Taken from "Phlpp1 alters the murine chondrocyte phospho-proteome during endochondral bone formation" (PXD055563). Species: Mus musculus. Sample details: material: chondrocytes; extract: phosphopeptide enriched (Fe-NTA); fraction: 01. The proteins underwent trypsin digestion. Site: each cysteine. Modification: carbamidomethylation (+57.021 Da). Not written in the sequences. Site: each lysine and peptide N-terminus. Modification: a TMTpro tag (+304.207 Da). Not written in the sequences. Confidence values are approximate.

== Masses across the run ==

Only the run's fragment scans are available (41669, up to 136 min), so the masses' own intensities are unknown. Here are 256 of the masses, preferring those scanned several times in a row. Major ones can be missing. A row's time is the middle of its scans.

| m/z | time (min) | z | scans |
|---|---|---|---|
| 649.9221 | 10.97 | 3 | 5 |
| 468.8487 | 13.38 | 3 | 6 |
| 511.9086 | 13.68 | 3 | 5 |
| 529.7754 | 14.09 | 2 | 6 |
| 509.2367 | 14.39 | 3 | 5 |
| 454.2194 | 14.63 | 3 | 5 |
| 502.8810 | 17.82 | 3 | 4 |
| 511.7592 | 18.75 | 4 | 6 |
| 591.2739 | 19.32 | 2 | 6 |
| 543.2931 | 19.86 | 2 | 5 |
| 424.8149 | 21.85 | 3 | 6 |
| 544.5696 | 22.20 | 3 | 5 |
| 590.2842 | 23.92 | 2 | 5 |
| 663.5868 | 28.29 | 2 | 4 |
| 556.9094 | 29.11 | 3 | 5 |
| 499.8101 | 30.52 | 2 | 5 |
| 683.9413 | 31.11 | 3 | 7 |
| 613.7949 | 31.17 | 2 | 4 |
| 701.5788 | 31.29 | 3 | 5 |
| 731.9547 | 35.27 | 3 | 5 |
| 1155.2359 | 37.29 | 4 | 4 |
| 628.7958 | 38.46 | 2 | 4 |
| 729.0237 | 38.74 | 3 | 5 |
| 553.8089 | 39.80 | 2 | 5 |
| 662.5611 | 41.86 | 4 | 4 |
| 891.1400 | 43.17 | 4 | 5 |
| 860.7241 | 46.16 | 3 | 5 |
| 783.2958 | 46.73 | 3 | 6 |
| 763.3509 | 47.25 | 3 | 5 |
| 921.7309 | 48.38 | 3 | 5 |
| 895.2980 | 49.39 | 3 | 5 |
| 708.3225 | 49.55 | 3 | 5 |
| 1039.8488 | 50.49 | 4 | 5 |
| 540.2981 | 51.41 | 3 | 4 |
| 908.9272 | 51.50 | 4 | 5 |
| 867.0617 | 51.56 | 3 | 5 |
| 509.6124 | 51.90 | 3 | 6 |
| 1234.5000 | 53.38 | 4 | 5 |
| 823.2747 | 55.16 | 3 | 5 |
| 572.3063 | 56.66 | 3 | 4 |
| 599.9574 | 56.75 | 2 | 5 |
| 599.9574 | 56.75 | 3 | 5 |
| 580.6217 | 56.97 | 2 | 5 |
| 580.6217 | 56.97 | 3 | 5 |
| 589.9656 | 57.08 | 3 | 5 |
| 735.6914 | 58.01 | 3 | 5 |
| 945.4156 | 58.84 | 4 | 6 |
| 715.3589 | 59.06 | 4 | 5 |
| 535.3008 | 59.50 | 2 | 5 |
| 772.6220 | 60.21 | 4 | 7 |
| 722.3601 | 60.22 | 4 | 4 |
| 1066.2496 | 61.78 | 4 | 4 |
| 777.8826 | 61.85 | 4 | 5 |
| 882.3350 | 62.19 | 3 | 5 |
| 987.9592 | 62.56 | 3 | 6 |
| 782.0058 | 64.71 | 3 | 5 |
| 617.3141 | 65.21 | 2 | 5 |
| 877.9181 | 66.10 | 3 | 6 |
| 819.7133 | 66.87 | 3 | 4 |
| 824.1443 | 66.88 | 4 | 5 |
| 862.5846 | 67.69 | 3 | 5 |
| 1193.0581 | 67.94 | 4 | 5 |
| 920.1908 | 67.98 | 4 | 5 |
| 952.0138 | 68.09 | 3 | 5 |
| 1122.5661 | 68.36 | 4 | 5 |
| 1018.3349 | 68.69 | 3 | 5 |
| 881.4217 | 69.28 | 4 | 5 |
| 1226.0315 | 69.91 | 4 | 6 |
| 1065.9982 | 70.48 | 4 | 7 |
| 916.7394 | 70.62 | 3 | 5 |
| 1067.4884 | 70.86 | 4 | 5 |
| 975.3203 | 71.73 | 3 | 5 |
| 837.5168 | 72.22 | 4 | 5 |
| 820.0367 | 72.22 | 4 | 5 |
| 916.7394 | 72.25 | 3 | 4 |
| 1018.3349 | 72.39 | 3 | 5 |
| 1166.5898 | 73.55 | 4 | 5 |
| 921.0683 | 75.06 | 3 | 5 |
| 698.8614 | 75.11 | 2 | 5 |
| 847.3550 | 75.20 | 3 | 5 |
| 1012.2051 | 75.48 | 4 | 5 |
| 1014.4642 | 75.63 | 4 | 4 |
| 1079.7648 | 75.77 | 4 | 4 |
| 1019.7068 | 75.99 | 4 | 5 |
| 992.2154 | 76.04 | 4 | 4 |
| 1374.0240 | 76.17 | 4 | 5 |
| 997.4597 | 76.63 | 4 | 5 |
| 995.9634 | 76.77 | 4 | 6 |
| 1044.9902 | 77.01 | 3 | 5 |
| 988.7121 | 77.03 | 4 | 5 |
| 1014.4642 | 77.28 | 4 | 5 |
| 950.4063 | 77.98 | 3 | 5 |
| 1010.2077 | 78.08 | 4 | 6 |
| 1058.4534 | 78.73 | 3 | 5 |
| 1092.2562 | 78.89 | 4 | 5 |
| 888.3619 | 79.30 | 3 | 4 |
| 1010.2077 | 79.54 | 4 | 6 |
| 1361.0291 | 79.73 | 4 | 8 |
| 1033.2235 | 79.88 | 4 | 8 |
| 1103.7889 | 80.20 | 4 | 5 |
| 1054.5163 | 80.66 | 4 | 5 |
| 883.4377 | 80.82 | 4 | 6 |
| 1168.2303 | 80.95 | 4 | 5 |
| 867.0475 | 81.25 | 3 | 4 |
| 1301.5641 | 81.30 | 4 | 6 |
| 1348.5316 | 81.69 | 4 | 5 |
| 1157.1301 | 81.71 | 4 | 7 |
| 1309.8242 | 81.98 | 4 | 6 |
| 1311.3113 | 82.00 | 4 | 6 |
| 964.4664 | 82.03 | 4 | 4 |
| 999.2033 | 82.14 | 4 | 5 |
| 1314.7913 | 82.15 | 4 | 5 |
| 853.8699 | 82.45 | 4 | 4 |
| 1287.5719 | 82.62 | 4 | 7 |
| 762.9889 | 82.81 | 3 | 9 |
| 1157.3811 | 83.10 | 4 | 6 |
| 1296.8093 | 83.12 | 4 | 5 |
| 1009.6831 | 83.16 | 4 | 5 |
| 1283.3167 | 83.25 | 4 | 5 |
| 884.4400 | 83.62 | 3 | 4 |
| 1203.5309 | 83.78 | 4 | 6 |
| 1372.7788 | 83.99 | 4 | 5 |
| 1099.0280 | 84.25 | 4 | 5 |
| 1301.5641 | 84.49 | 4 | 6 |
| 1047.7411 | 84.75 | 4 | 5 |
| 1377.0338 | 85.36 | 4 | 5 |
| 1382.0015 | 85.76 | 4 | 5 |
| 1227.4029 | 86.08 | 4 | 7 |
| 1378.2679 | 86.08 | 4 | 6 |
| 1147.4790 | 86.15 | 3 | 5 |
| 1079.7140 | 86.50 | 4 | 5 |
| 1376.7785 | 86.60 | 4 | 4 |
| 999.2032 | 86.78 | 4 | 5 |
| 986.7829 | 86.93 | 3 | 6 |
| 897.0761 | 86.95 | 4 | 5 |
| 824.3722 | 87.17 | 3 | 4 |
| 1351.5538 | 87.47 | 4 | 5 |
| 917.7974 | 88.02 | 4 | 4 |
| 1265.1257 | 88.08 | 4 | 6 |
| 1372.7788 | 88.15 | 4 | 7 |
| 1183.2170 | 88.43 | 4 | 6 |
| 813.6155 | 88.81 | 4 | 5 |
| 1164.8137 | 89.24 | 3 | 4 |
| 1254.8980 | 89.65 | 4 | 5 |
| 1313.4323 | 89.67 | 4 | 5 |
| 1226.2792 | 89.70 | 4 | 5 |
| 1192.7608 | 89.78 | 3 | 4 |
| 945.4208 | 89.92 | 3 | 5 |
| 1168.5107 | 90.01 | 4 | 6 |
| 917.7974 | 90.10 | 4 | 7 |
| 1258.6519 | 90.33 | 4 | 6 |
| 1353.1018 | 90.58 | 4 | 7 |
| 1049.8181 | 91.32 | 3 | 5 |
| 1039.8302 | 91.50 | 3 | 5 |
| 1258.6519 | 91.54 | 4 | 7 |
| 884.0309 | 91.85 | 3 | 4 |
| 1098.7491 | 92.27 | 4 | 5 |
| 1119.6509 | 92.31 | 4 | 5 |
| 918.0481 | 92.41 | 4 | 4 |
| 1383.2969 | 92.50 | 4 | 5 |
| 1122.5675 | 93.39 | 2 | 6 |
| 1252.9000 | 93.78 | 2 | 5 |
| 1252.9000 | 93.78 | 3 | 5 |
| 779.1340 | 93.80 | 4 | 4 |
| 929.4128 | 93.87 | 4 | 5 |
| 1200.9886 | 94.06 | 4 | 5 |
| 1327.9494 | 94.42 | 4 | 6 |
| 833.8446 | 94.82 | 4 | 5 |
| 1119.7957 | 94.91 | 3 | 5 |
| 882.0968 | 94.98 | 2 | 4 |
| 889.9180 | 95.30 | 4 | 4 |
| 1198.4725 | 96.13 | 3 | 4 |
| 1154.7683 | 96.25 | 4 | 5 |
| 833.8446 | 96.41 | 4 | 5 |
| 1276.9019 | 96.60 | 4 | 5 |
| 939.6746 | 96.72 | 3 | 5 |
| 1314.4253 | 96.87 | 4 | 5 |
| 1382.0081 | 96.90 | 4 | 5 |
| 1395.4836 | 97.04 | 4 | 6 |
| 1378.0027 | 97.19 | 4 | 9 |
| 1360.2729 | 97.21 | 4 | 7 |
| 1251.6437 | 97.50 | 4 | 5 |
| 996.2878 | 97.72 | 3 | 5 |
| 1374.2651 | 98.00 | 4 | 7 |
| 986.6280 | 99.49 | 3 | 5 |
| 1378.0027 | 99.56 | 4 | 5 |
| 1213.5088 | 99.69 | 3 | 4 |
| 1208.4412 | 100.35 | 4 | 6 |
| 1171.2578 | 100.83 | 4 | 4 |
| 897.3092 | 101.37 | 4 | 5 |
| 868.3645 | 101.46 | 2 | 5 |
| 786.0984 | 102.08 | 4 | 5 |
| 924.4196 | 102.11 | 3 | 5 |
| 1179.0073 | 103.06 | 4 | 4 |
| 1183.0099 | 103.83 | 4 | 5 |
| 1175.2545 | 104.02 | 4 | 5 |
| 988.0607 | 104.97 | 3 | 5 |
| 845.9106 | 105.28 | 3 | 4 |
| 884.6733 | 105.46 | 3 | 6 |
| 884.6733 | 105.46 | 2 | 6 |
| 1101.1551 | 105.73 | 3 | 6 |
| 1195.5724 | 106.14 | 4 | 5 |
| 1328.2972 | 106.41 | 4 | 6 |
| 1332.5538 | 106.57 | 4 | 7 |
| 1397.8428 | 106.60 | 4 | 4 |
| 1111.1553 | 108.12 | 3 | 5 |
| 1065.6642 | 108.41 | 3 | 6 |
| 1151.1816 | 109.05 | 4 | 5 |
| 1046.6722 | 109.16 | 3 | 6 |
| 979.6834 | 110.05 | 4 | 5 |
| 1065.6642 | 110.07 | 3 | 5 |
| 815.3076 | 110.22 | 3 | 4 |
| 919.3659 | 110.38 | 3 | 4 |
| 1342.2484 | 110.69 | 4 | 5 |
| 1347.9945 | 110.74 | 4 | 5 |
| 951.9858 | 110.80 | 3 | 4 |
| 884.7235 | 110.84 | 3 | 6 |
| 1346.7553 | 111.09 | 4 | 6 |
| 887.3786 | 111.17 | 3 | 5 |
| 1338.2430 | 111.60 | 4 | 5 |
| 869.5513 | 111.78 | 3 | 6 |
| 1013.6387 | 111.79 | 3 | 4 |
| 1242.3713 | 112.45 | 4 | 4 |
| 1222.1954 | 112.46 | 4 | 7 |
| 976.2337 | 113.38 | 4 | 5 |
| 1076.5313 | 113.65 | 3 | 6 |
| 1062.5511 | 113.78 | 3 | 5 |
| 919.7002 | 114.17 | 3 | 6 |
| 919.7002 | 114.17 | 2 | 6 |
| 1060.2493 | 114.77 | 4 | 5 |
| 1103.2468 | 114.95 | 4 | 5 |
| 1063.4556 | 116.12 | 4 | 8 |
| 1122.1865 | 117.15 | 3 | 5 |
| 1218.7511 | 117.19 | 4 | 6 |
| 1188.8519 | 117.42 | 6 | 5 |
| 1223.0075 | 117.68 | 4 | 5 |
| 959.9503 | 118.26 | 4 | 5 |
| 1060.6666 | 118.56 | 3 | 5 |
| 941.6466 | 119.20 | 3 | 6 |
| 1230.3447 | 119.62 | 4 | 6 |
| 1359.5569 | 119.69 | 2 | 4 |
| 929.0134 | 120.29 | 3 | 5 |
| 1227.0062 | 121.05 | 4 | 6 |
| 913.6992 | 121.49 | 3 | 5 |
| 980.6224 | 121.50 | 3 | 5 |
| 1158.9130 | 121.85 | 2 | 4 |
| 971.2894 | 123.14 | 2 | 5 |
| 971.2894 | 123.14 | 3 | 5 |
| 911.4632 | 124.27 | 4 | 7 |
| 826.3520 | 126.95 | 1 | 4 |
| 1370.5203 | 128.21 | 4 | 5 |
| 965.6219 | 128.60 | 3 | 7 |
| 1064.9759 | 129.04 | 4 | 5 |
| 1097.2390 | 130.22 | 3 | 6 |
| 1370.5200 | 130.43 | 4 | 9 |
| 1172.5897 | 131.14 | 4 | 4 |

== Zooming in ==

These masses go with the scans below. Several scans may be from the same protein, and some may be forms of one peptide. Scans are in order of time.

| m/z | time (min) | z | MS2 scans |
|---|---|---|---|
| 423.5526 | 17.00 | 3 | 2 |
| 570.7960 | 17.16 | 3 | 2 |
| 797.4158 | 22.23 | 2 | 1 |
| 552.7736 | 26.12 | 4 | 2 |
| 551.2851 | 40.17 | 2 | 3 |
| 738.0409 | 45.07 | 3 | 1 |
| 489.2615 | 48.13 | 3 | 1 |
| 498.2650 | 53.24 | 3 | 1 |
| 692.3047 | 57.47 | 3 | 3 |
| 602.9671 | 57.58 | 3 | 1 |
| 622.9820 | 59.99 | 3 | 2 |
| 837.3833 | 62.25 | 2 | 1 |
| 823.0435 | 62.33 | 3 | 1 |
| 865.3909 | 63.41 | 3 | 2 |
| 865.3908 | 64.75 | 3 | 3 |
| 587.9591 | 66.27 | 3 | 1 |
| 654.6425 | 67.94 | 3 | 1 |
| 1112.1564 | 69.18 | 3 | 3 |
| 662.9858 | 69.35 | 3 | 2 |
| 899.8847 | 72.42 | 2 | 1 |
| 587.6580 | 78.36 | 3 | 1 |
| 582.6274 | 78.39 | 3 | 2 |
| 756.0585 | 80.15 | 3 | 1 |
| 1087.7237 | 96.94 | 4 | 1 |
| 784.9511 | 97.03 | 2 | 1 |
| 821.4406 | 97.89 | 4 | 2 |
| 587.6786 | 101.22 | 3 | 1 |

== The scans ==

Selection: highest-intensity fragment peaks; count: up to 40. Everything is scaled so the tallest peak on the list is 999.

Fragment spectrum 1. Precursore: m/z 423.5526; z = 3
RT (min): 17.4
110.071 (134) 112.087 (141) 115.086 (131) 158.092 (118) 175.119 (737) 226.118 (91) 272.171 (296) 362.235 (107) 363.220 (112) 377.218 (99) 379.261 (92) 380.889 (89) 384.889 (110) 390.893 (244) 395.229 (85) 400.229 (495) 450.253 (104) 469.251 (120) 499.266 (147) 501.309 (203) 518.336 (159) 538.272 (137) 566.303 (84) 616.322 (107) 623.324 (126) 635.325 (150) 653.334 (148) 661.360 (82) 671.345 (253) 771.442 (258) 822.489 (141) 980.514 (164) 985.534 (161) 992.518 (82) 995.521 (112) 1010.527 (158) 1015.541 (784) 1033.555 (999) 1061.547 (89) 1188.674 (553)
Proposed peptide: GRPSS(ph)PQR
Confidence in the match: more likely than not, 65%
Runners-up: another sequence or form (less likely, 35%)
Matched peaks:
* 112.09 = imm(R-NH3)
* 158.09 = y1-NH3
* 175.12 = y1
* 362.24 = b1
* 390.89 = precursor-H3PO4 3+
* 400.23 = y3
* 469.25 = y4-H3PO4
* 501.31 = b2-NH3
* 518.34 = b2
* 653.33 = y6-H3PO4
* 771.44 = b5-H3PO4

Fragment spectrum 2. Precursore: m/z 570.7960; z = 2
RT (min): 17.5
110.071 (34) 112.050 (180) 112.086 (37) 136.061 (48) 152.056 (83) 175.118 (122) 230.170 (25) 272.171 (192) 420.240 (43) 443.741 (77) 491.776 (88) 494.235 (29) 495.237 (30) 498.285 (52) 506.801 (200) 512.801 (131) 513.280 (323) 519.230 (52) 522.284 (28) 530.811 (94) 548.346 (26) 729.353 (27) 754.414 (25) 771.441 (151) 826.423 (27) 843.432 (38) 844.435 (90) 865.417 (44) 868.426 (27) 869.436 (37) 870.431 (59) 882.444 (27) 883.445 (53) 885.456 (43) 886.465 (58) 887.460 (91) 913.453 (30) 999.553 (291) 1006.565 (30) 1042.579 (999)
Proposed peptide: GRPSS(ph)PR
Confidence in the match: highly likely, 85%
Runners-up: GRPS(ph)SPR (less likely, 5%)
The doubt is over which residue is modified.
Matched peaks under the best match:
* 112.09 = imm(R-NH3)
* 175.12 = y1
* 272.17 = y2
* 771.44 = b5-H3PO4
* 869.44 = b5

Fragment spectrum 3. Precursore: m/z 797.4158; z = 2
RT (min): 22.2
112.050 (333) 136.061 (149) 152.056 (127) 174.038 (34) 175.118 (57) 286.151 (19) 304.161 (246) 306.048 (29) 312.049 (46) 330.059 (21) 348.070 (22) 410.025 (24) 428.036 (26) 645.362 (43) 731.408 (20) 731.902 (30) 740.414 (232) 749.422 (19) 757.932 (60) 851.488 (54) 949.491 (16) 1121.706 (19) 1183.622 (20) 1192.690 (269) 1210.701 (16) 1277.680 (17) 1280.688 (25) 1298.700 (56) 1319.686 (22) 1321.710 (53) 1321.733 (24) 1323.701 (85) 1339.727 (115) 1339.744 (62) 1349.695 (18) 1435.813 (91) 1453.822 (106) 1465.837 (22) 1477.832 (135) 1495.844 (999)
Proposed peptide: S(ph)RDKDER
Confidence in the match: almost certain, 98%
Matched peaks:
* 175.12 = y1
* 286.15 = y2-H2O
* 304.16 = y2
* 645.36 = b3-H3PO4
* 851.49 = y4
* 949.49 = y5-NH3
* 1192.69 = b5-H3PO4
* 1321.73 = b6-H3PO4

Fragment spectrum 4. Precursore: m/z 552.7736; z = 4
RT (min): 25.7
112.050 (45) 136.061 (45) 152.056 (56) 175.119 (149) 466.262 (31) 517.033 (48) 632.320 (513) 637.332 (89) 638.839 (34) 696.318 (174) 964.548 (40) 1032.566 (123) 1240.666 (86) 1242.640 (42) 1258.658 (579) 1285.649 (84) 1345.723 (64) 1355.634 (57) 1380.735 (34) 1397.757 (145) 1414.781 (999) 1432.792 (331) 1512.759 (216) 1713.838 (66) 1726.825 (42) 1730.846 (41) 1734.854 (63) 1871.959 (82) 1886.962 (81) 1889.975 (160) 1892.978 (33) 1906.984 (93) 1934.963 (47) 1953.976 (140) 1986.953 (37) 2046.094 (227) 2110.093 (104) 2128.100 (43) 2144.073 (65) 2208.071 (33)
Proposed peptide: M(ox)EDPQRS(ph)QNKDR
Confidence in the match: highly likely, 90%
Matched peaks:
* 175.12 = y1
* 632.32 = b3-CH4SO
* 696.32 = b3
* 964.55 = y5
* 1414.78 = y9-H3PO4
* 1512.76 = y9
* 2208.07 = precursor

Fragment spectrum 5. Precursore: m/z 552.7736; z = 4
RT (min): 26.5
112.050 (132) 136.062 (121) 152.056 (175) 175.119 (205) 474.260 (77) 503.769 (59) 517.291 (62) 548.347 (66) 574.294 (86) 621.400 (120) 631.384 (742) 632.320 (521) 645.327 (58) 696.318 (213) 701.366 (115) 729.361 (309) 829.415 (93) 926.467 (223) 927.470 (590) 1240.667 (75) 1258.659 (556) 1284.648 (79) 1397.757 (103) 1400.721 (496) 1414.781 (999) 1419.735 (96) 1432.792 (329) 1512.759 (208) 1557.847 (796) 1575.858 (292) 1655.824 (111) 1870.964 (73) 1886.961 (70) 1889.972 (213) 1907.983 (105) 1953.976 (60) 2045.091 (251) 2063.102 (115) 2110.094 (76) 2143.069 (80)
The same precursor as scan 4. The peaks in common include scan 4's b3, y1 and y9.
Proposed peptide: M(ox)EDPQRS(ph)QNKDR
Confidence in the match: highly likely, 90%
Matched peaks:
* 175.12 = y1
* 474.26 = y5-NH3 2+
* 517.29 = y6-H3PO4 2+
* 632.32 = b3-CH4SO
* 696.32 = b3
* 1414.78 = y9-H3PO4
* 1512.76 = y9

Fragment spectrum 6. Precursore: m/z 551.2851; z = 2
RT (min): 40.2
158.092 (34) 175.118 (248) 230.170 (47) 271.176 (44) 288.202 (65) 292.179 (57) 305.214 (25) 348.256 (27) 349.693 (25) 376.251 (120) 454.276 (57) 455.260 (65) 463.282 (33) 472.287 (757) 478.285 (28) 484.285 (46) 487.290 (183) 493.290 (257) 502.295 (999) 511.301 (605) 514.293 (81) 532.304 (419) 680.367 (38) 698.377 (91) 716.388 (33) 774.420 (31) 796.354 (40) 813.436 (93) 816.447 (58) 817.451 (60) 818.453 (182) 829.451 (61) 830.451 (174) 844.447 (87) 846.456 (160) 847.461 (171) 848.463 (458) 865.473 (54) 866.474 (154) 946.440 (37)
Proposed peptide: ASS(ph)PSLR
Confidence in the match: almost certain, 99%
Matched peaks:
* 158.09 = y1-NH3
* 175.12 = y1
* 271.18 = y2-NH3
* 288.20 = y2
* 305.21 = cleaved tag
* 348.26 = a1
* 376.25 = b1
* 454.28 = y4-H2O
* 455.26 = y4-NH3
* 463.28 = b2
* 472.29 = y4
* 502.30 = precursor-H3PO4 2+
* 532.30 = b3-H3PO4
* 716.39 = b5-H3PO4
* 796.35 = b5-H2O

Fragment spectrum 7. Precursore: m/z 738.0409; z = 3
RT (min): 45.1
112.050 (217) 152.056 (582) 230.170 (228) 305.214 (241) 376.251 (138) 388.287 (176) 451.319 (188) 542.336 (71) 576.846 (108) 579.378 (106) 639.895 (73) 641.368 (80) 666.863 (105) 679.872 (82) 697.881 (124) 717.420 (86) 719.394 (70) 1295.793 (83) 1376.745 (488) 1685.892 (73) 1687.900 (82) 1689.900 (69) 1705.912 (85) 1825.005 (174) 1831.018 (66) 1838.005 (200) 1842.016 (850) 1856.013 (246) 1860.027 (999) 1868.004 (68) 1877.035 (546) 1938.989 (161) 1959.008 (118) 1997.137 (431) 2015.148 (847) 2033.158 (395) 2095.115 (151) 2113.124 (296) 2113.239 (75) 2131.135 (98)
Proposed peptide: ASTSKS(ph)ES(ph)SQK
Confidence in the match: about even, 40%
Runners-up: ASTSKS(ph)ESS(ph)QK (less likely, 35%); another sequence or form (less likely, 25%)
The doubt is over which residue is modified.
Matched peaks under the best match:
* 305.21 = cleaved tag
* 376.25 = b1
* 451.32 = y1
* 542.34 = b5 2+
* 576.85 = b6-H3PO4 2+
* 579.38 = y2
* 641.37 = b7-H3PO4 2+

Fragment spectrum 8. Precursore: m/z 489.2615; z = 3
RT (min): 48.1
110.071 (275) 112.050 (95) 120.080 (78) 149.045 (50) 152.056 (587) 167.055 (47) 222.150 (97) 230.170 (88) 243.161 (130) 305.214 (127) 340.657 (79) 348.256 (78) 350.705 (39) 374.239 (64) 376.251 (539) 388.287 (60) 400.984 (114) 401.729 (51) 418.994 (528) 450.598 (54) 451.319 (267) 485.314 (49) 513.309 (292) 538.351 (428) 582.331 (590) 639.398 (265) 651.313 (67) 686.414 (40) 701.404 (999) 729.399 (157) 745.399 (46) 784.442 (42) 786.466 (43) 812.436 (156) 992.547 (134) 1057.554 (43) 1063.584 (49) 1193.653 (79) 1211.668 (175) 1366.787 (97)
Proposed peptide: AHS(ph)FTSK
Confidence in the match: almost certain, 99%
Matched peaks:
* 110.07 = imm(H)
* 120.08 = imm(F)
* 305.21 = cleaved tag
* 340.66 = b3 2+
* 348.26 = a1
* 376.25 = b1
* 451.32 = y1
* 485.31 = a2
* 513.31 = b2
* 538.35 = y2
* 582.33 = b3-H3PO4
* 639.40 = y3
* 729.40 = b4-H3PO4
* 786.47 = y4
* 992.55 = y6-H3PO4

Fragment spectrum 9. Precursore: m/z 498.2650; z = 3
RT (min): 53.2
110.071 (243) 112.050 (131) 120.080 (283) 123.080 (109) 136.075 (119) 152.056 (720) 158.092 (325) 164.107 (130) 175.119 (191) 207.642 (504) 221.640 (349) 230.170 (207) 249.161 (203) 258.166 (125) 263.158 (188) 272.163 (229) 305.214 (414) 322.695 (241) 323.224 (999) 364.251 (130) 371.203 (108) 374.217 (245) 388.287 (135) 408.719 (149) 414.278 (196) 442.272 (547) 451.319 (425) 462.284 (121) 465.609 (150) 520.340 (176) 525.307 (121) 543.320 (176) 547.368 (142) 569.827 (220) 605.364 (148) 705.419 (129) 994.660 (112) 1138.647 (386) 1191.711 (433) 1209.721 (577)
Proposed peptide: HTFGGGT(ph)K
Confidence in the match: highly likely, 95%
Matched peaks:
* 110.07 = imm(H)
* 120.08 = imm(F)
* 221.64 = b1 2+
* 263.16 = b2-H2O 2+
* 272.16 = b2 2+
* 305.21 = cleaved tag
* 414.28 = a1
* 442.27 = b1
* 451.32 = y1
* 465.61 = precursor-H3PO4 3+
* 525.31 = b2-H2O
* 543.32 = b2
* 705.42 = y5-H3PO4

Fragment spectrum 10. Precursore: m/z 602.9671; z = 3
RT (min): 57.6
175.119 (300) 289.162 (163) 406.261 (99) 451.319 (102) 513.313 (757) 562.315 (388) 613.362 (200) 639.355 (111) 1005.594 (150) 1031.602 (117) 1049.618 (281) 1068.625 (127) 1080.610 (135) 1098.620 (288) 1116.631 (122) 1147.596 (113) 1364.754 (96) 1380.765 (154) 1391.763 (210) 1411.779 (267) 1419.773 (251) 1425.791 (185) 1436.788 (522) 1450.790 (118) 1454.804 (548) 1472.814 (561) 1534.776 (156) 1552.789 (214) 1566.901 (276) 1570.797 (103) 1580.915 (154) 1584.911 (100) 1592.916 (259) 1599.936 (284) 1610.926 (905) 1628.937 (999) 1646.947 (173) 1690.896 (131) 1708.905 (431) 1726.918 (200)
Proposed peptide: TSS(ph)PLRTS(ph)PQLR
Confidence in the match: more likely than not, 65%
Runners-up: TS(ph)SPLRTS(ph)PQLR (less likely, 15%); TSS(ph)PLRT(ph)SPQLR (less likely, 5%); another sequence or form (less likely, 15%)
The doubt is over which residue is modified.
Matched peaks under the best match:
* 175.12 = y1
* 406.26 = b1
* 513.31 = y4
* 562.32 = b3-H3PO4
* 1049.62 = y9-H3PO4
* 1147.60 = y9
* 1534.78 = b11-H3PO4

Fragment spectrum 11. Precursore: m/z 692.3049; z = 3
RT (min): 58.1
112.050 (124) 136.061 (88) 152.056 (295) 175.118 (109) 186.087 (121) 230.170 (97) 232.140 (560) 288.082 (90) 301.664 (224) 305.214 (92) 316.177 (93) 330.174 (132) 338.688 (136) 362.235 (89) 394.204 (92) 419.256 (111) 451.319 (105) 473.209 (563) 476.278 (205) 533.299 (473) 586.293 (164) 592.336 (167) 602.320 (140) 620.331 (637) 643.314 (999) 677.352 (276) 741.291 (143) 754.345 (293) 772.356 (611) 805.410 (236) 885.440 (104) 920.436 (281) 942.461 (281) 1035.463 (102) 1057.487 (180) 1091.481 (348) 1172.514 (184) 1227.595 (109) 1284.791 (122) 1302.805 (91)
Proposed peptide: GGGGSGQDN(deam)GLEGLGS(ph)DGR
Confidence in the match: highly likely, 90%
Matched peaks:
* 175.12 = y1
* 186.09 = internal GQ
* 232.14 = y2
* 288.08 = internal DN(deam)G
* 305.21 = cleaved tag
* 362.24 = b1
* 419.26 = b2
* 473.21 = y5-H3PO4
* 476.28 = b3
* 533.30 = b4
* 586.29 = y6-H3PO4
* 592.34 = a5
* 602.32 = b5-H2O
* 620.33 = b5
* 643.31 = y7-H3PO4
* 677.35 = b6
* 741.29 = y7
* 772.36 = y8-H3PO4
* 805.41 = b7
* 885.44 = y9-H3PO4
* 920.44 = b8
* 942.46 = y10-H3PO4
* 1035.46 = b9
* 1057.49 = y11-H3PO4
* 1172.51 = y12-H3PO4

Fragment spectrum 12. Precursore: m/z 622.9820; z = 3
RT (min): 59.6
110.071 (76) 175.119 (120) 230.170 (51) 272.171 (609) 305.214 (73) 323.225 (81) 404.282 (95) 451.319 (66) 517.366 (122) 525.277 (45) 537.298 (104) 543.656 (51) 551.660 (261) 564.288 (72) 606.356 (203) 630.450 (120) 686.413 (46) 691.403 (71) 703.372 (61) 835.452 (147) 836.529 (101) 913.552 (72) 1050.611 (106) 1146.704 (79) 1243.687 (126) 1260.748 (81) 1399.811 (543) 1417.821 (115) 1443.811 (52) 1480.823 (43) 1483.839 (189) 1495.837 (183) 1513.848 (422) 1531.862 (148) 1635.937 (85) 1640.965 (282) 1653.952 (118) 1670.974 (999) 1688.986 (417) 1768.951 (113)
Proposed peptide: VLLHS(ph)PGRPSS(ph)PR
Confidence in the match: highly likely, 90%
Runners-up: VLLHS(ph)PGRPS(ph)SPR (less likely, 10%)
The doubt is over which residue is modified.
Matched peaks under the best match:
* 110.07 = imm(H)
* 175.12 = y1
* 272.17 = y2
* 305.21 = cleaved tag
* 404.28 = b1
* 517.37 = b2
* 525.28 = y5-H3PO4
* 630.45 = b3
* 835.45 = y8-H3PO4
* 836.53 = b5-H3PO4
* 1146.70 = b8-H3PO4

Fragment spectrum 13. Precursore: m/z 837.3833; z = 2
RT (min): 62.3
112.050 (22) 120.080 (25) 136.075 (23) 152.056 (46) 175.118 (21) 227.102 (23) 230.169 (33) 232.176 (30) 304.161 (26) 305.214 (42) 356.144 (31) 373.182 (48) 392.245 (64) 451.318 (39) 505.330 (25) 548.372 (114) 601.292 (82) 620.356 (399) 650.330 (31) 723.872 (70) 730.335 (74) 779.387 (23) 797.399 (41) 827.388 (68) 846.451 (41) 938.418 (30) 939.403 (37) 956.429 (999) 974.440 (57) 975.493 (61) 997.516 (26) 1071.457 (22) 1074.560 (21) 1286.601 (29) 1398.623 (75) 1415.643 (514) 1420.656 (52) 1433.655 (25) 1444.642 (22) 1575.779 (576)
Proposed peptide: SIDPEEVES(ph)RE
Confidence in the match: almost certain, 99%
Matched peaks:
* 227.10 = internal PE
* 304.16 = y2
* 305.21 = cleaved tag
* 356.14 = internal PEE
* 373.18 = y3-H3PO4
* 392.25 = b1
* 505.33 = b2
* 601.29 = y5-H3PO4
* 620.36 = b3
* 730.34 = y6-H3PO4
* 846.45 = b5
* 956.43 = y8-H3PO4
* 975.49 = b6
* 1071.46 = y9-H3PO4
* 1074.56 = b7

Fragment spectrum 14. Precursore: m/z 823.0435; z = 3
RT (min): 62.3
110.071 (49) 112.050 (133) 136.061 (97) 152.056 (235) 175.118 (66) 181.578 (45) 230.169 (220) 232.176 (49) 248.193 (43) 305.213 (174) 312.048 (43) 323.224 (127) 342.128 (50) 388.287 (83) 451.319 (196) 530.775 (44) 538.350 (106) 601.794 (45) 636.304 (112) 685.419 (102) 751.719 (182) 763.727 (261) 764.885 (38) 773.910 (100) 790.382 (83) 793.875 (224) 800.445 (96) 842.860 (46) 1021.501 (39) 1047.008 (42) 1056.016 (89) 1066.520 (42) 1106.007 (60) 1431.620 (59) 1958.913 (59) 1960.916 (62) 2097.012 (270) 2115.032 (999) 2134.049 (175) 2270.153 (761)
Proposed peptide: GNGS(ph)GGSRENS(ph)TVDFSK
Confidence in the match: less likely, 35%
Runners-up: GNGSGGS(ph)RENS(ph)TVDFSK (less likely, 20%); GNGS(ph)GGSRENST(ph)VDFSK (less likely, 20%); GNGSGGS(ph)RENST(ph)VDFSK (less likely, 10%); another sequence or form (less likely, 15%)
The doubt is over which residue is modified.
Matched peaks under the best match:
* 305.21 = cleaved tag
* 451.32 = y1
* 538.35 = y2
* 601.79 = b10-H3PO4 2+
* 685.42 = y3
* 790.38 = precursor-H3PO4 3+
* 800.45 = y4
* 842.86 = b14-H3PO4 2+

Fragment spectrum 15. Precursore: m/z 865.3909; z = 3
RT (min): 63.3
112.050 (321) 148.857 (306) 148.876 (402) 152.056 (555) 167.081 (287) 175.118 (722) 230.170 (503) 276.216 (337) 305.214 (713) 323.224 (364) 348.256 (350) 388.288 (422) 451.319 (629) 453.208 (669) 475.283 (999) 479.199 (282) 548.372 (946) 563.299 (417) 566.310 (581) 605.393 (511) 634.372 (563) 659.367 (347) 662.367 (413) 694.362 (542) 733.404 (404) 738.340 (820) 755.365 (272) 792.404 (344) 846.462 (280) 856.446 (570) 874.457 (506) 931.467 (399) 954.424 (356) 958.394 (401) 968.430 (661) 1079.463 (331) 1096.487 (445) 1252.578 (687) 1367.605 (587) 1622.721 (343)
Proposed peptide: ST(ph)PSSQPSAN(deam)GVQTEGLDYDR
Confidence in the match: highly likely, 90%
Matched peaks:
* 175.12 = y1
* 305.21 = cleaved tag
* 453.21 = y3
* 475.28 = b2-H3PO4
* 659.37 = b4-H3PO4
* 738.34 = y6
* 874.46 = b6-H3PO4
* 954.42 = b6-H2O
* 968.43 = y8
* 1079.46 = y9-NH3
* 1096.49 = y9
* 1252.58 = y11
* 1367.61 = y12
* 1622.72 = y15

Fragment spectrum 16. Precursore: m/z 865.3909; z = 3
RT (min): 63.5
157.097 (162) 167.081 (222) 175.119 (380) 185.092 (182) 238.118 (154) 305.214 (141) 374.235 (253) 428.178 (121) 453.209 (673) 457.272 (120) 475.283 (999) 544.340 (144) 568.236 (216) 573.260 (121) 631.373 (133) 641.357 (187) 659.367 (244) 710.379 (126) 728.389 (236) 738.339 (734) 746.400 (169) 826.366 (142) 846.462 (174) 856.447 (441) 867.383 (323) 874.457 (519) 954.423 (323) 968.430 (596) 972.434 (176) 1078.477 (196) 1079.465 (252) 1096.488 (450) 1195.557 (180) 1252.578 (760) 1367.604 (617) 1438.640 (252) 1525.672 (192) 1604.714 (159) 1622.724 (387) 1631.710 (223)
The same precursor as scan 15 and at about the same time. A modification may sit on another residue here, which would move the fragments between the two sites. Shared peaks include scan 15's y1, y3, y6, y8, y9, y11, y12 and y15.
Proposed peptide: S(ph)TPSSQPSAN(deam)GVQTEGLDYDR
Confidence in the match: highly likely, 90%
Matched peaks:
* 157.10 = internal GV
* 167.08 = internal PS-H2O
* 175.12 = y1
* 185.09 = internal PS
* 305.21 = cleaved tag
* 428.18 = internal PSAN(deam)G
* 453.21 = y3
* 475.28 = b2-H3PO4
* 568.24 = y4
* 573.26 = b2
* 659.37 = b4-H3PO4
* 738.34 = y6
* 746.40 = b5-H3PO4
* 826.37 = b5-H2O
* 867.38 = y7
* 874.46 = b6-H3PO4
* 954.42 = b6-H2O
* 968.43 = y8
* 972.43 = b6
* 1078.48 = y9-H2O
* 1079.47 = y9-NH3
* 1096.49 = y9
* 1195.56 = y10
* 1252.58 = y11
* 1367.60 = y12
* 1438.64 = y13
* 1525.67 = y14
* 1604.71 = y15-H2O
* 1622.72 = y15

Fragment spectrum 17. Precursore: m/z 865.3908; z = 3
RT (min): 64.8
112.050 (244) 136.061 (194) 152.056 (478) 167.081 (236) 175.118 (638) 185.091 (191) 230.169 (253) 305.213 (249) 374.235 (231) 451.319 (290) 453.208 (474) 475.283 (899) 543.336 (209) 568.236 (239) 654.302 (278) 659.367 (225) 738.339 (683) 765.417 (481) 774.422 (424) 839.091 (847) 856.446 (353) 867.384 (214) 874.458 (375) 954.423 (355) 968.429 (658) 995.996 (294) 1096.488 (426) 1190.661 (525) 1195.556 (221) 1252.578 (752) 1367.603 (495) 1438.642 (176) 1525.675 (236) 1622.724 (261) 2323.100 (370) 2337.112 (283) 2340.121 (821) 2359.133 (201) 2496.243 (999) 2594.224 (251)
Same precursor as scan 15. The peaks in common include that scan's y1, y3, y6, y8, y9, y11, y12 and y15.
Proposed peptide: ST(ph)PSSQPSAN(deam)GVQTEGLDYDR
Confidence in the match: highly likely, 90%
Matched peaks:
* 167.08 = internal PS-H2O
* 175.12 = y1
* 185.09 = internal PS
* 305.21 = cleaved tag
* 453.21 = y3
* 475.28 = b2-H3PO4
* 568.24 = y4
* 659.37 = b4-H3PO4
* 738.34 = y6
* 867.38 = y7
* 874.46 = b6-H3PO4
* 954.42 = b6-H2O
* 968.43 = y8
* 1096.49 = y9
* 1195.56 = y10
* 1252.58 = y11
* 1367.60 = y12
* 1438.64 = y13
* 1525.68 = y14
* 1622.72 = y15

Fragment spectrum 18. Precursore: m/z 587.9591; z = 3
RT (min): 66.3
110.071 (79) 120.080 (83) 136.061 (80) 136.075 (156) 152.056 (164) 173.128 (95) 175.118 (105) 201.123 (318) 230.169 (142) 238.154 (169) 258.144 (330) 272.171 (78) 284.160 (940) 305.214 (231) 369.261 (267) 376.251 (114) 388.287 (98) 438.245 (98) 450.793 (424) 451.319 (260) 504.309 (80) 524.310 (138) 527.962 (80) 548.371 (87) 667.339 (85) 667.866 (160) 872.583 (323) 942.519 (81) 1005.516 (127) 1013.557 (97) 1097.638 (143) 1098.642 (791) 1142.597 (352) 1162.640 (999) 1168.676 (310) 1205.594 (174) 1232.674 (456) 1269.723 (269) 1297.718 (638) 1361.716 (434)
Proposed peptide: KYM(ox)DAETS(ph)L
Confidence in the match: more likely than not, 80%
Runners-up: KYM(ox)DAET(ph)SL (less likely, 15%)
The doubt is over which residue is modified.
Matched peaks under the best match:
* 136.08 = imm(Y)
* 201.12 = y2-H3PO4
* 305.21 = cleaved tag
* 369.26 = b1 2+
* 450.79 = b2 2+
* 524.31 = b3 2+
* 872.58 = a2
* 1098.64 = b4-CH4SO
* 1162.64 = b4

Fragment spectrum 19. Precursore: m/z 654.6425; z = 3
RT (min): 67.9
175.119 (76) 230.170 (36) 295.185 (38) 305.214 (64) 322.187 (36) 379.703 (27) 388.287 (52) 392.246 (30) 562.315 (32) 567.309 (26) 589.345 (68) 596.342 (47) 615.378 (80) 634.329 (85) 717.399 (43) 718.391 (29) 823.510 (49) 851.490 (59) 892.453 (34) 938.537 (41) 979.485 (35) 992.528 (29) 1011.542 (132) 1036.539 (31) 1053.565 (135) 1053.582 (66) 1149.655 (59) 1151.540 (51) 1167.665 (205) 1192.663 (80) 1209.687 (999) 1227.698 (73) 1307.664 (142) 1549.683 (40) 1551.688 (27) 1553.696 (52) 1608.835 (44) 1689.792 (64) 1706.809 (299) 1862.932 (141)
Proposed peptide: FDEDDDKS(ph)FR
Confidence in the match: highly likely, 90%
Matched peaks:
* 175.12 = y1
* 305.21 = cleaved tag
* 322.19 = y2
* 567.31 = b2
* 823.51 = y4-H3PO4
* 938.54 = y5-H3PO4
* 1053.57 = y6-H3PO4
* 1151.54 = y6
* 1689.79 = b9-H3PO4

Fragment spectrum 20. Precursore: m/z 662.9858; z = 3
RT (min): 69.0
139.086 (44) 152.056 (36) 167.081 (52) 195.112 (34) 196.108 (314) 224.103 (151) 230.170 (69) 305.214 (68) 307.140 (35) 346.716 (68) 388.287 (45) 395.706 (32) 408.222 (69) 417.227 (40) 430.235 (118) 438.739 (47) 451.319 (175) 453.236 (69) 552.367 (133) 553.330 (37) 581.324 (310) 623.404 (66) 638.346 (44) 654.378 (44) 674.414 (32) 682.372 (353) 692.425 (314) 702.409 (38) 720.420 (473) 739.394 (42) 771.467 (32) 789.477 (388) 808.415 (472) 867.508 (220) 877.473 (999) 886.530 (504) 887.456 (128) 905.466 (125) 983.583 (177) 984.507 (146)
Proposed peptide: EFTGS(ph)PPPS(ph)ATK
Confidence in the match: almost certain, 99%
Matched peaks:
* 195.11 = internal PP
* 305.21 = cleaved tag
* 346.72 = y4-H3PO4 2+
* 395.71 = y4 2+
* 451.32 = y1
* 552.37 = y2
* 553.33 = a2
* 581.32 = b2
* 623.40 = y3
* 654.38 = a3
* 682.37 = b3
* 692.43 = y4-H3PO4
* 739.39 = b4
* 789.48 = y5-H3PO4
* 808.42 = b5-H3PO4
* 886.53 = y6-H3PO4
* 887.46 = y5
* 905.47 = b6-H3PO4
* 983.58 = y7-H3PO4
* 984.51 = y6

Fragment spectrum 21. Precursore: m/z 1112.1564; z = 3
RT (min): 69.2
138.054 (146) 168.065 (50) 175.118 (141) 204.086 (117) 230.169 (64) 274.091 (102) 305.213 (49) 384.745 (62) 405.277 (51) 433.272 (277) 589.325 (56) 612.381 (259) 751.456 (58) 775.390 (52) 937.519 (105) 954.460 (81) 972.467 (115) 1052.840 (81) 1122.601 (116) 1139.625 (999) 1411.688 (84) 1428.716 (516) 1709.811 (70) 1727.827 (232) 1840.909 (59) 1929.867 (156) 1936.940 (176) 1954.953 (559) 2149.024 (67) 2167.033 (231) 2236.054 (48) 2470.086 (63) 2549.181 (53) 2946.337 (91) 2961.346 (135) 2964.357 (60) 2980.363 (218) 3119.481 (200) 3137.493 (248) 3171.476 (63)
Proposed peptide: QSS(ph)GEQS(ph)PDGGLPSDSSDGQGERPLNLR
Confidence in the match: about even, 60%
Runners-up: QS(ph)SGEQS(ph)PDGGLPSDSSDGQGERPLNLR (less likely, 30%)
The doubt is over which residue is modified.
Matched peaks under the best match:
* 175.12 = y1
* 305.21 = cleaved tag
* 384.75 = y6 2+
* 405.28 = a1
* 433.27 = b1
* 589.33 = b3-H3PO4
* 612.38 = y5
* 751.46 = y6-NH3
* 775.39 = b5-H3PO4
* 937.52 = y8-NH3
* 1122.60 = y10-NH3
* 1139.63 = y10
* 1411.69 = y13-NH3
* 1428.72 = y13
* 1709.81 = y16-H2O
* 1727.83 = y16
* 1840.91 = y17
* 1936.94 = y19-H2O
* 1954.95 = y19
* 2149.02 = y21-H2O
* 2167.03 = y21
* 2236.05 = y22-H3PO4

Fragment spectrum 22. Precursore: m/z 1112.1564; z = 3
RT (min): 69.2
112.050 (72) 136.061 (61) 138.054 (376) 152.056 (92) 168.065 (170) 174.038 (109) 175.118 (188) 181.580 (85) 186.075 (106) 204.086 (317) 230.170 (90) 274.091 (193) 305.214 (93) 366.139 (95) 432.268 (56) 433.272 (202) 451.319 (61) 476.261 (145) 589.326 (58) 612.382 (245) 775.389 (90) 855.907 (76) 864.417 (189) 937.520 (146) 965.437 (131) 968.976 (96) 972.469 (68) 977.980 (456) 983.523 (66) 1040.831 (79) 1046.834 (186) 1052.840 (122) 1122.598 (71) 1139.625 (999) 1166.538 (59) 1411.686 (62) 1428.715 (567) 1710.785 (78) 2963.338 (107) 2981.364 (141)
Proposed peptide: QSS(ph)GEQS(ph)PDGGLPSDSSDGQGERPLNLR
Confidence in the match: about even, 60%
Runners-up: QS(ph)SGEQS(ph)PDGGLPSDSSDGQGERPLNLR (less likely, 30%)
The doubt is over which residue is modified.
Matched peaks under the best match:
* 175.12 = y1
* 305.21 = cleaved tag
* 433.27 = b1
* 589.33 = b3-H3PO4
* 612.38 = y5
* 775.39 = b5-H3PO4
* 855.91 = y16-NH3 2+
* 864.42 = y16 2+
* 937.52 = y8-NH3
* 968.98 = y19-H2O 2+
* 977.98 = y19 2+
* 1122.60 = y10-NH3
* 1139.63 = y10
* 1411.69 = y13-NH3
* 1428.72 = y13
* 1710.79 = y16-NH3

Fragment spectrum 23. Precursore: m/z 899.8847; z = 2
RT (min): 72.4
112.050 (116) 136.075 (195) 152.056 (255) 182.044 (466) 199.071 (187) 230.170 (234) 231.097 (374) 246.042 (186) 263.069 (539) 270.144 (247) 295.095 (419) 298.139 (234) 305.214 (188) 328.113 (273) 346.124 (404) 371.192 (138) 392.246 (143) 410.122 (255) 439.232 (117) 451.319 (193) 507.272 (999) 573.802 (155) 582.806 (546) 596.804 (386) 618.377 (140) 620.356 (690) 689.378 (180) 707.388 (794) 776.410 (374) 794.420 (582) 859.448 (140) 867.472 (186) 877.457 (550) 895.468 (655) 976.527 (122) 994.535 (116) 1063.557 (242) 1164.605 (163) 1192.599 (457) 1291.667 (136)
Proposed peptide: SDISSTVS(ph)EVDM(ox)E
Confidence in the match: almost certain, 99%
Matched peaks:
* 231.10 = y2-CH4SO
* 263.07 = internal DM(ox)
* 295.10 = y2
* 305.21 = cleaved tag
* 346.12 = y3-CH4SO
* 392.25 = b1
* 410.12 = y3
* 507.27 = b2
* 620.36 = b3
* 689.38 = b4-H2O
* 707.39 = b4
* 776.41 = b5-H2O
* 794.42 = b5
* 867.47 = a6
* 877.46 = b6-H2O
* 895.47 = b6
* 976.53 = b7-H2O
* 994.54 = b7
* 1063.56 = b8-H3PO4
* 1192.60 = b9-H3PO4
* 1291.67 = b10-H3PO4

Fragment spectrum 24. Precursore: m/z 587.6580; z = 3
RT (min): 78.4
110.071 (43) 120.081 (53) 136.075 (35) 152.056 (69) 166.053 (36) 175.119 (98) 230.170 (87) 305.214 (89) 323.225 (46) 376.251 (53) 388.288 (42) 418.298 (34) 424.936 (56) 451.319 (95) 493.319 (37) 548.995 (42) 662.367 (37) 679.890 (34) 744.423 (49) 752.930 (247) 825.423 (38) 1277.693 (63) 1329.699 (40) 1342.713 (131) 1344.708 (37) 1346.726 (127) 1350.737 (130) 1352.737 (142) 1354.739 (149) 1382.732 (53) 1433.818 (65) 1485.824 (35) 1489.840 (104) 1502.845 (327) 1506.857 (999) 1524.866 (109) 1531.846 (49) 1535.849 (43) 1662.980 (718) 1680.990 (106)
Proposed peptide: TKFVS(ph)FTSR
Confidence in the match: about even, 50%
Runners-up: TKFVSFTS(ph)R (less likely, 25%); TKFVSFT(ph)SR (less likely, 15%)
The doubt is over which residue is modified.
Matched peaks under the best match:
* 120.08 = imm(F)
* 175.12 = y1
* 305.21 = cleaved tag
* 493.32 = b3 2+
* 825.42 = y7-H3PO4

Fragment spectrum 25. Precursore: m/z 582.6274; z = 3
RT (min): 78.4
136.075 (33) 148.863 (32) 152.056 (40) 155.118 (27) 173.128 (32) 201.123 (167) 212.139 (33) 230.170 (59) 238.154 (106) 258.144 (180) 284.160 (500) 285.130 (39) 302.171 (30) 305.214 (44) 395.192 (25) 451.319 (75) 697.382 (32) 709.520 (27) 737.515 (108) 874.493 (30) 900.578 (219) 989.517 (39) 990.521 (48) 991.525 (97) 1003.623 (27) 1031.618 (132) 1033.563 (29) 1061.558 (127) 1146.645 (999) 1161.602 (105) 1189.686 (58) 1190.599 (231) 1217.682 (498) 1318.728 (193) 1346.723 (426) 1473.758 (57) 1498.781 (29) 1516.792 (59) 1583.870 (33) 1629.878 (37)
Proposed peptide: KYMDAETS(ph)L
Confidence in the match: highly likely, 95%
Matched peaks:
* 136.08 = imm(Y)
* 201.12 = y2-H3PO4
* 302.17 = y3-H3PO4
* 305.21 = cleaved tag
* 709.52 = a1
* 737.52 = b1
* 900.58 = b2
* 1003.62 = a3
* 1031.62 = b3
* 1146.65 = b4
* 1189.69 = a5
* 1217.68 = b5
* 1318.73 = a6
* 1346.72 = b6
* 1516.79 = b8-H3PO4

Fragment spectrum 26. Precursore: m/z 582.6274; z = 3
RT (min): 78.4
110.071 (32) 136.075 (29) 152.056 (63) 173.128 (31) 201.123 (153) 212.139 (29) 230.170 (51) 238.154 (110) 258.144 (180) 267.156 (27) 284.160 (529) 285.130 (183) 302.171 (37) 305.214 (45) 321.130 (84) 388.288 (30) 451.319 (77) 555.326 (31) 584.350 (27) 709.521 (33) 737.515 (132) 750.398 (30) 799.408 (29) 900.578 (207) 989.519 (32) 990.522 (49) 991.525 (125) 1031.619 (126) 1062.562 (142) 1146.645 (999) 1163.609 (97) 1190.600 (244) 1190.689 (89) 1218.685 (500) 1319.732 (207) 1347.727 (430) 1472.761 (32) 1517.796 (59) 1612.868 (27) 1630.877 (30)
The same precursor as scan 25 and at about the same time. The peaks in common include scan 25's b1, b2, b3 and b4.
Proposed peptide: KYMDAETS(ph)L
Confidence in the match: highly likely, 85%
Runners-up: KYMDAET(ph)SL (less likely, 10%)
The doubt is over which residue is modified.
Matched peaks under the best match:
* 136.08 = imm(Y)
* 201.12 = y2-H3PO4
* 302.17 = y3-H3PO4
* 305.21 = cleaved tag
* 709.52 = a1
* 737.52 = b1
* 900.58 = b2
* 1031.62 = b3
* 1146.65 = b4

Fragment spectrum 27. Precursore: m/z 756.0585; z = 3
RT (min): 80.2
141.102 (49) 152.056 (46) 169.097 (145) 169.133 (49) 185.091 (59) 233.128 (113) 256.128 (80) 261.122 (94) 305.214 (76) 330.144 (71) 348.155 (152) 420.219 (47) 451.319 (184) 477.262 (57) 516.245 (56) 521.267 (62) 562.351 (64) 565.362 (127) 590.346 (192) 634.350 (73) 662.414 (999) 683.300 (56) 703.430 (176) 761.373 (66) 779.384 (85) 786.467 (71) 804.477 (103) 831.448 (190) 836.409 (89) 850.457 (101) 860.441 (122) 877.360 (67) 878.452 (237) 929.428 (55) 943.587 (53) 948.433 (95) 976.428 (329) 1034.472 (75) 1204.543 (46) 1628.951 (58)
Proposed peptide: SSS(ph)SSGVPYSPAIPNK
Confidence in the match: less likely, 25%
Runners-up: SSSS(ph)SGVPYSPAIPNK (less likely, 25%); SS(ph)SSSGVPYSPAIPNK (less likely, 20%); SSSSS(ph)GVPYSPAIPNK (less likely, 15%); another sequence or form (less likely, 15%)
The doubt is over which residue is modified.
Matched peaks under the best match:
* 141.10 = internal PA-CO
* 169.10 = internal PA
* 185.09 = internal SP
* 233.13 = internal PY-CO
* 256.13 = internal SPA
* 261.12 = internal PY
* 305.21 = cleaved tag
* 330.14 = internal PYS-H2O
* 348.16 = internal PYS
* 451.32 = y1
* 516.25 = internal PYSPA
* 565.36 = y2
* 662.41 = y3
* 779.38 = b6-H3PO4
* 877.36 = b6
* 878.45 = b7-H3PO4
* 943.59 = y6
* 948.43 = a7
* 976.43 = b7

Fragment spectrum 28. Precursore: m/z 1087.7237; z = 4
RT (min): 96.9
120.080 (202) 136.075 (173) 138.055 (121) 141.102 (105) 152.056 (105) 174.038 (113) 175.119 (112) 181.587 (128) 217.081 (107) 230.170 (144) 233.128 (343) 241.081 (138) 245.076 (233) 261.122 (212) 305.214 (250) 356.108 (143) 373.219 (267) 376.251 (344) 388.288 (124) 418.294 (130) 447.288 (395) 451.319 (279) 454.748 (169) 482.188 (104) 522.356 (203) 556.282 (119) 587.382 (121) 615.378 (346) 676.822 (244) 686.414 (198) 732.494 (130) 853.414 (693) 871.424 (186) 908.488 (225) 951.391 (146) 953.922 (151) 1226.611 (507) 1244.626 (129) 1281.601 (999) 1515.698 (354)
Proposed peptide: RANFDEENAYFEDEEEDSSNVDLPYIPAENS(ph)PTR at M+1
Confidence in the match: about even, 55%
Runners-up: another sequence or form (about even, 45%)
Matched peaks:
* 120.08 = imm(F)
* 136.08 = imm(Y)
* 175.12 = y1
* 305.21 = cleaved tag
* 373.22 = y3
* 454.75 = b5 2+
* 556.28 = y5-H3PO4
* 853.41 = y8-H3PO4
* 908.49 = b5
* 951.39 = y8
* 1226.61 = y11-H3PO4

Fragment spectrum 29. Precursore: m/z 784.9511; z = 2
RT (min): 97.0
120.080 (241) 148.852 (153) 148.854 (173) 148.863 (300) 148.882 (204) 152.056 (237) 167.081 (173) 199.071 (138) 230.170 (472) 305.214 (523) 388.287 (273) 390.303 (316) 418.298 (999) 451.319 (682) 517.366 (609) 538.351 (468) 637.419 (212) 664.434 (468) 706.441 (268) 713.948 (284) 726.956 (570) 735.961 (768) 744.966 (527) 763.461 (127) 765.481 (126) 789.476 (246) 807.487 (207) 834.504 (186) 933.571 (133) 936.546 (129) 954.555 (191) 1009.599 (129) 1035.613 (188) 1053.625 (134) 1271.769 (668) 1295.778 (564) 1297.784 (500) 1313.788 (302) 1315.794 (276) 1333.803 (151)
Proposed peptide: LVFTS(ph)VSK
Confidence in the match: almost certain, 99%
Matched peaks:
* 120.08 = imm(F)
* 305.21 = cleaved tag
* 390.30 = a1
* 418.30 = b1
* 451.32 = y1
* 517.37 = b2
* 538.35 = y2
* 637.42 = y3
* 664.43 = b3
* 706.44 = y4-H3PO4
* 735.96 = precursor-H3PO4 2+
* 765.48 = b4
* 807.49 = y5-H3PO4
* 834.50 = b5-H3PO4
* 933.57 = b6-H3PO4
* 954.56 = y6-H3PO4
* 1053.63 = y7-H3PO4

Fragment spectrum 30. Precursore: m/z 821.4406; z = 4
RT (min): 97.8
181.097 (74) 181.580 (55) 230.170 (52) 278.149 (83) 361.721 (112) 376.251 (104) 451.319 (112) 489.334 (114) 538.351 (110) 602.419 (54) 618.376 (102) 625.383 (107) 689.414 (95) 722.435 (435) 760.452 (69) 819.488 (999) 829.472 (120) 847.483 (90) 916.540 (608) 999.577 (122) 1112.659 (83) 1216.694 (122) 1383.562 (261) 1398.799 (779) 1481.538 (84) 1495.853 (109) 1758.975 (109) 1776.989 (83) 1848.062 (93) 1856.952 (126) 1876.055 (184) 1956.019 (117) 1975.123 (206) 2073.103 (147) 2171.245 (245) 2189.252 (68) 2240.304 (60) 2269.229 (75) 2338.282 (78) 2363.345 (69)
Proposed peptide: AILSEQNRIS(ph)PPPSVVLT(ph)PPPSSK
Confidence in the match: highly likely, 90%
Runners-up: AILS(ph)EQNRISPPPSVVLT(ph)PPPSSK (less likely, 5%)
The doubt is over which residue is modified.
Matched peaks under the best match:
* 361.72 = y4 2+
* 376.25 = b1
* 451.32 = y1
* 489.33 = b2
* 538.35 = y2
* 602.42 = b3
* 625.38 = y3
* 722.44 = y4
* 819.49 = y5
* 916.54 = y6
* 999.58 = y7-H3PO4
* 1112.66 = y8-H3PO4
* 1216.69 = b8
* 1398.80 = b10-H3PO4
* 1495.85 = b11-H3PO4
* 1776.99 = b14-H3PO4
* 1856.95 = b14-H2O
* 1876.06 = b15-H3PO4
* 1956.02 = b15-H2O
* 1975.12 = b16-H3PO4
* 2073.10 = b16
* 2269.23 = b18-H3PO4

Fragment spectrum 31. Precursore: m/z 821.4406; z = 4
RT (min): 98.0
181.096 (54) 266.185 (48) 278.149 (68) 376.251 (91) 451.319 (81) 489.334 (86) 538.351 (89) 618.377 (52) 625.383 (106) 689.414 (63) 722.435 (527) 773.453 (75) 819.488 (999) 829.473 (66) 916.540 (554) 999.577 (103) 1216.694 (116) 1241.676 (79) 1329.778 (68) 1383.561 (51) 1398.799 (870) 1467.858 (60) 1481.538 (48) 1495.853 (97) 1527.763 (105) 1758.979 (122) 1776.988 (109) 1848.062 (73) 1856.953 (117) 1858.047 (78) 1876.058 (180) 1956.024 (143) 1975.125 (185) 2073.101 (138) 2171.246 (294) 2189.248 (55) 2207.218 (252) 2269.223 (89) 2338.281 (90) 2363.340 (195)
The same precursor as scan 30 and at about the same time. Recurring here: scan 30's b8, b16, y1, y2, y3, y4, y5 and y6.
Proposed peptide: AILSEQNRIS(ph)PPPSVVLT(ph)PPPSSK
Confidence in the match: highly likely, 95%
Matched peaks:
* 376.25 = b1
* 451.32 = y1
* 489.33 = b2
* 538.35 = y2
* 625.38 = y3
* 722.44 = y4
* 819.49 = y5
* 916.54 = y6
* 999.58 = y7-H3PO4
* 1216.69 = b8
* 1329.78 = b9
* 1398.80 = b10-H3PO4
* 1495.85 = b11-H3PO4
* 1776.99 = b14-H3PO4
* 1856.95 = b14-H2O
* 1876.06 = b15-H3PO4
* 1956.02 = b15-H2O
* 1975.13 = b16-H3PO4
* 2073.10 = b16
* 2269.22 = b18-H3PO4

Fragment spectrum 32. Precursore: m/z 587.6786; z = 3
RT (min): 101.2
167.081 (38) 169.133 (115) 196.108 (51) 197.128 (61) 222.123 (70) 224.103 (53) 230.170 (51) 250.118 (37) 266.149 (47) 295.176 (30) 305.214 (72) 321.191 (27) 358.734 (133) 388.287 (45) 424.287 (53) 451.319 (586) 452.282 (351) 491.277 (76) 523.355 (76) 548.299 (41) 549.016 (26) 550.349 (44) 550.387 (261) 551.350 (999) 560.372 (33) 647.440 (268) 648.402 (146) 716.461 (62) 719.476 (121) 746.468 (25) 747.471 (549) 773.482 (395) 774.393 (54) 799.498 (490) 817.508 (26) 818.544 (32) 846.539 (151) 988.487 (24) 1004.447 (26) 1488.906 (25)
Proposed peptide: FVPVVTS(ph)PVK
Confidence in the match: almost certain, 98%
Matched peaks:
* 169.13 = internal VP-CO
* 197.13 = internal VP
* 305.21 = cleaved tag
* 358.73 = y4-H3PO4 2+
* 424.29 = a1
* 451.32 = y1
* 452.28 = b1
* 523.36 = a2
* 550.39 = y2
* 551.35 = b2
* 647.44 = y3
* 648.40 = b3
* 716.46 = y4-H3PO4
* 719.48 = a4
* 747.47 = b4
* 817.51 = y5-H3PO4
* 818.54 = a5
* 846.54 = b5

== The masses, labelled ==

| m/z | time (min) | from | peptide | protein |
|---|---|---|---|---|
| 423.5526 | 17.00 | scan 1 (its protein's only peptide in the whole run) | GRPSS(ph)PQR (uncertain) | Ppp1r9a, if the peptide is right (rests on one peptide) |
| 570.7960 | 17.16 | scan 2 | GRPSS(ph)PR (site uncertain) | Pdlim2 (or a close relative) |
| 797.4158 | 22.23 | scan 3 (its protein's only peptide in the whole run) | S(ph)RDKDER | Snrnp70 (rests on one peptide) |
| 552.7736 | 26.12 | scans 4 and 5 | M(ox)EDPQRS(ph)QNKDR | Ngef |
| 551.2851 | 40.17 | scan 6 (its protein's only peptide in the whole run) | ASS(ph)PSLR | Lima1 (rests on one peptide) |
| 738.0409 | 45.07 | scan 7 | ASTSKS(ph)ES(ph)SQK (only a guess) | Rps6, if the peptide is right |
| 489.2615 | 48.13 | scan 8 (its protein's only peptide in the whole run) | AHS(ph)FTSK | Sh3bp2 (rests on one peptide) |
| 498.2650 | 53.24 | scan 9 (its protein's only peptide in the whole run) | HTFGGGT(ph)K | Anti-CEA 79 single chain Fv (Q921A6) (rests on one peptide) |
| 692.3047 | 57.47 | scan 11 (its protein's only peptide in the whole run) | GGGGSGQDN(deam)GLEGLGS(ph)DGR | Snrnp70 (rests on one peptide) |
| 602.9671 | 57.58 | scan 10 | TSS(ph)PLRTS(ph)PQLR (site uncertain) | Kmt2b |
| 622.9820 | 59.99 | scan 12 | VLLHS(ph)PGRPSS(ph)PR (site uncertain) | Pdlim2 |
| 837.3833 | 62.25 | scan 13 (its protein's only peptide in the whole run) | SIDPEEVES(ph)RE | MLV-related proviral Env polyprotein (P10404) (or a close relative) (rests on one peptide) |
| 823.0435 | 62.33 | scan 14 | GNGS(ph)GGSRENS(ph)TVDFSK (site uncertain) | Slc4a7 |
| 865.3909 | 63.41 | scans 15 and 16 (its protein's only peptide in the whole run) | S(ph)TPSSQPSAN(deam)GVQTEGLDYDR | Enah (rests on one peptide) |
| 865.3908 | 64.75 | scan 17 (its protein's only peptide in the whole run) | ST(ph)PSSQPSAN(deam)GVQTEGLDYDR | Enah (rests on one peptide) |
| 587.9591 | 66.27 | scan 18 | KYM(ox)DAETS(ph)L (site uncertain) | Slc4a7 |
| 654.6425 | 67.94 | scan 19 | FDEDDDKS(ph)FR | Ppfia1 |
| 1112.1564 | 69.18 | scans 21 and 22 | QSS(ph)GEQS(ph)PDGGLPSDSSDGQGERPLNLR (site uncertain) | Nab1 |
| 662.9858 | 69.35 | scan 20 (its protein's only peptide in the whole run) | EFTGS(ph)PPPS(ph)ATK | Tbc1d5 (rests on one peptide) |
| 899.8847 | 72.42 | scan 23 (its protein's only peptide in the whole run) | SDISSTVS(ph)EVDM(ox)E | Tsr1 (rests on one peptide) |
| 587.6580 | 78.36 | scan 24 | TKFVS(ph)FTSR (site uncertain) | Ngef |
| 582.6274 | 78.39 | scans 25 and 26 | KYMDAETS(ph)L | Slc4a7 |
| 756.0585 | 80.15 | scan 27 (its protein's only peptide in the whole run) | SSS(ph)SSGVPYSPAIPNK (only a guess) | Exoc7, if the peptide is right (rests on one peptide) |
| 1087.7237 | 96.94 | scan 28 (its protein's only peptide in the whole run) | RANFDEENAYFEDEEEDSSNVDLPYIPAENS(ph)PTR at M+1 (uncertain) | Ddx42, if the peptide is right (rests on one peptide) |
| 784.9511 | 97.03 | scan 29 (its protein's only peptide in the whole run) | LVFTS(ph)VSK | Susd5 (rests on one peptide) |
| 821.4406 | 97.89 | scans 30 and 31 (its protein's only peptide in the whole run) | AILSEQNRIS(ph)PPPSVVLT(ph)PPPSSK | Ccne1 (rests on one peptide) |
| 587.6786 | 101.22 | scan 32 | FVPVVTS(ph)PVK | Kmt2b |

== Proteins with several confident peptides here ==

- Scans 2 and 12: 2 peptides of PDZ and LIM domain protein 2 (Pdlim2, Q8R1G6). These scans cover residues 195-207 of its 349 residues. 1 of the peptides could also come from a close relative.
- Scans 3 and 11: 2 peptides of U1 small nuclear ribonucleoprotein 70 kDa (Snrnp70, Q62376). These scans cover residues 268-274 and 404-422 of its 448 residues.
- Scans 4, 5 and 24: 2 peptides of Ephexin-1 (Ngef, Q8CHT1). These scans cover residues 602-610 and 690-701 of its 710 residues.
- Scans 10 and 32: 2 peptides of Histone-lysine N-methyltransferase 2B (Kmt2b, O08550). These scans cover residues 714-723 and 1925-1936 of its 2713 residues.
- Scans 14, 18, 25 and 26: 2 peptides of Sodium bicarbonate cotransporter 3 (Slc4a7, Q8BTY2). These scans cover residues 265-281 and 1026-1034 of its 1034 residues.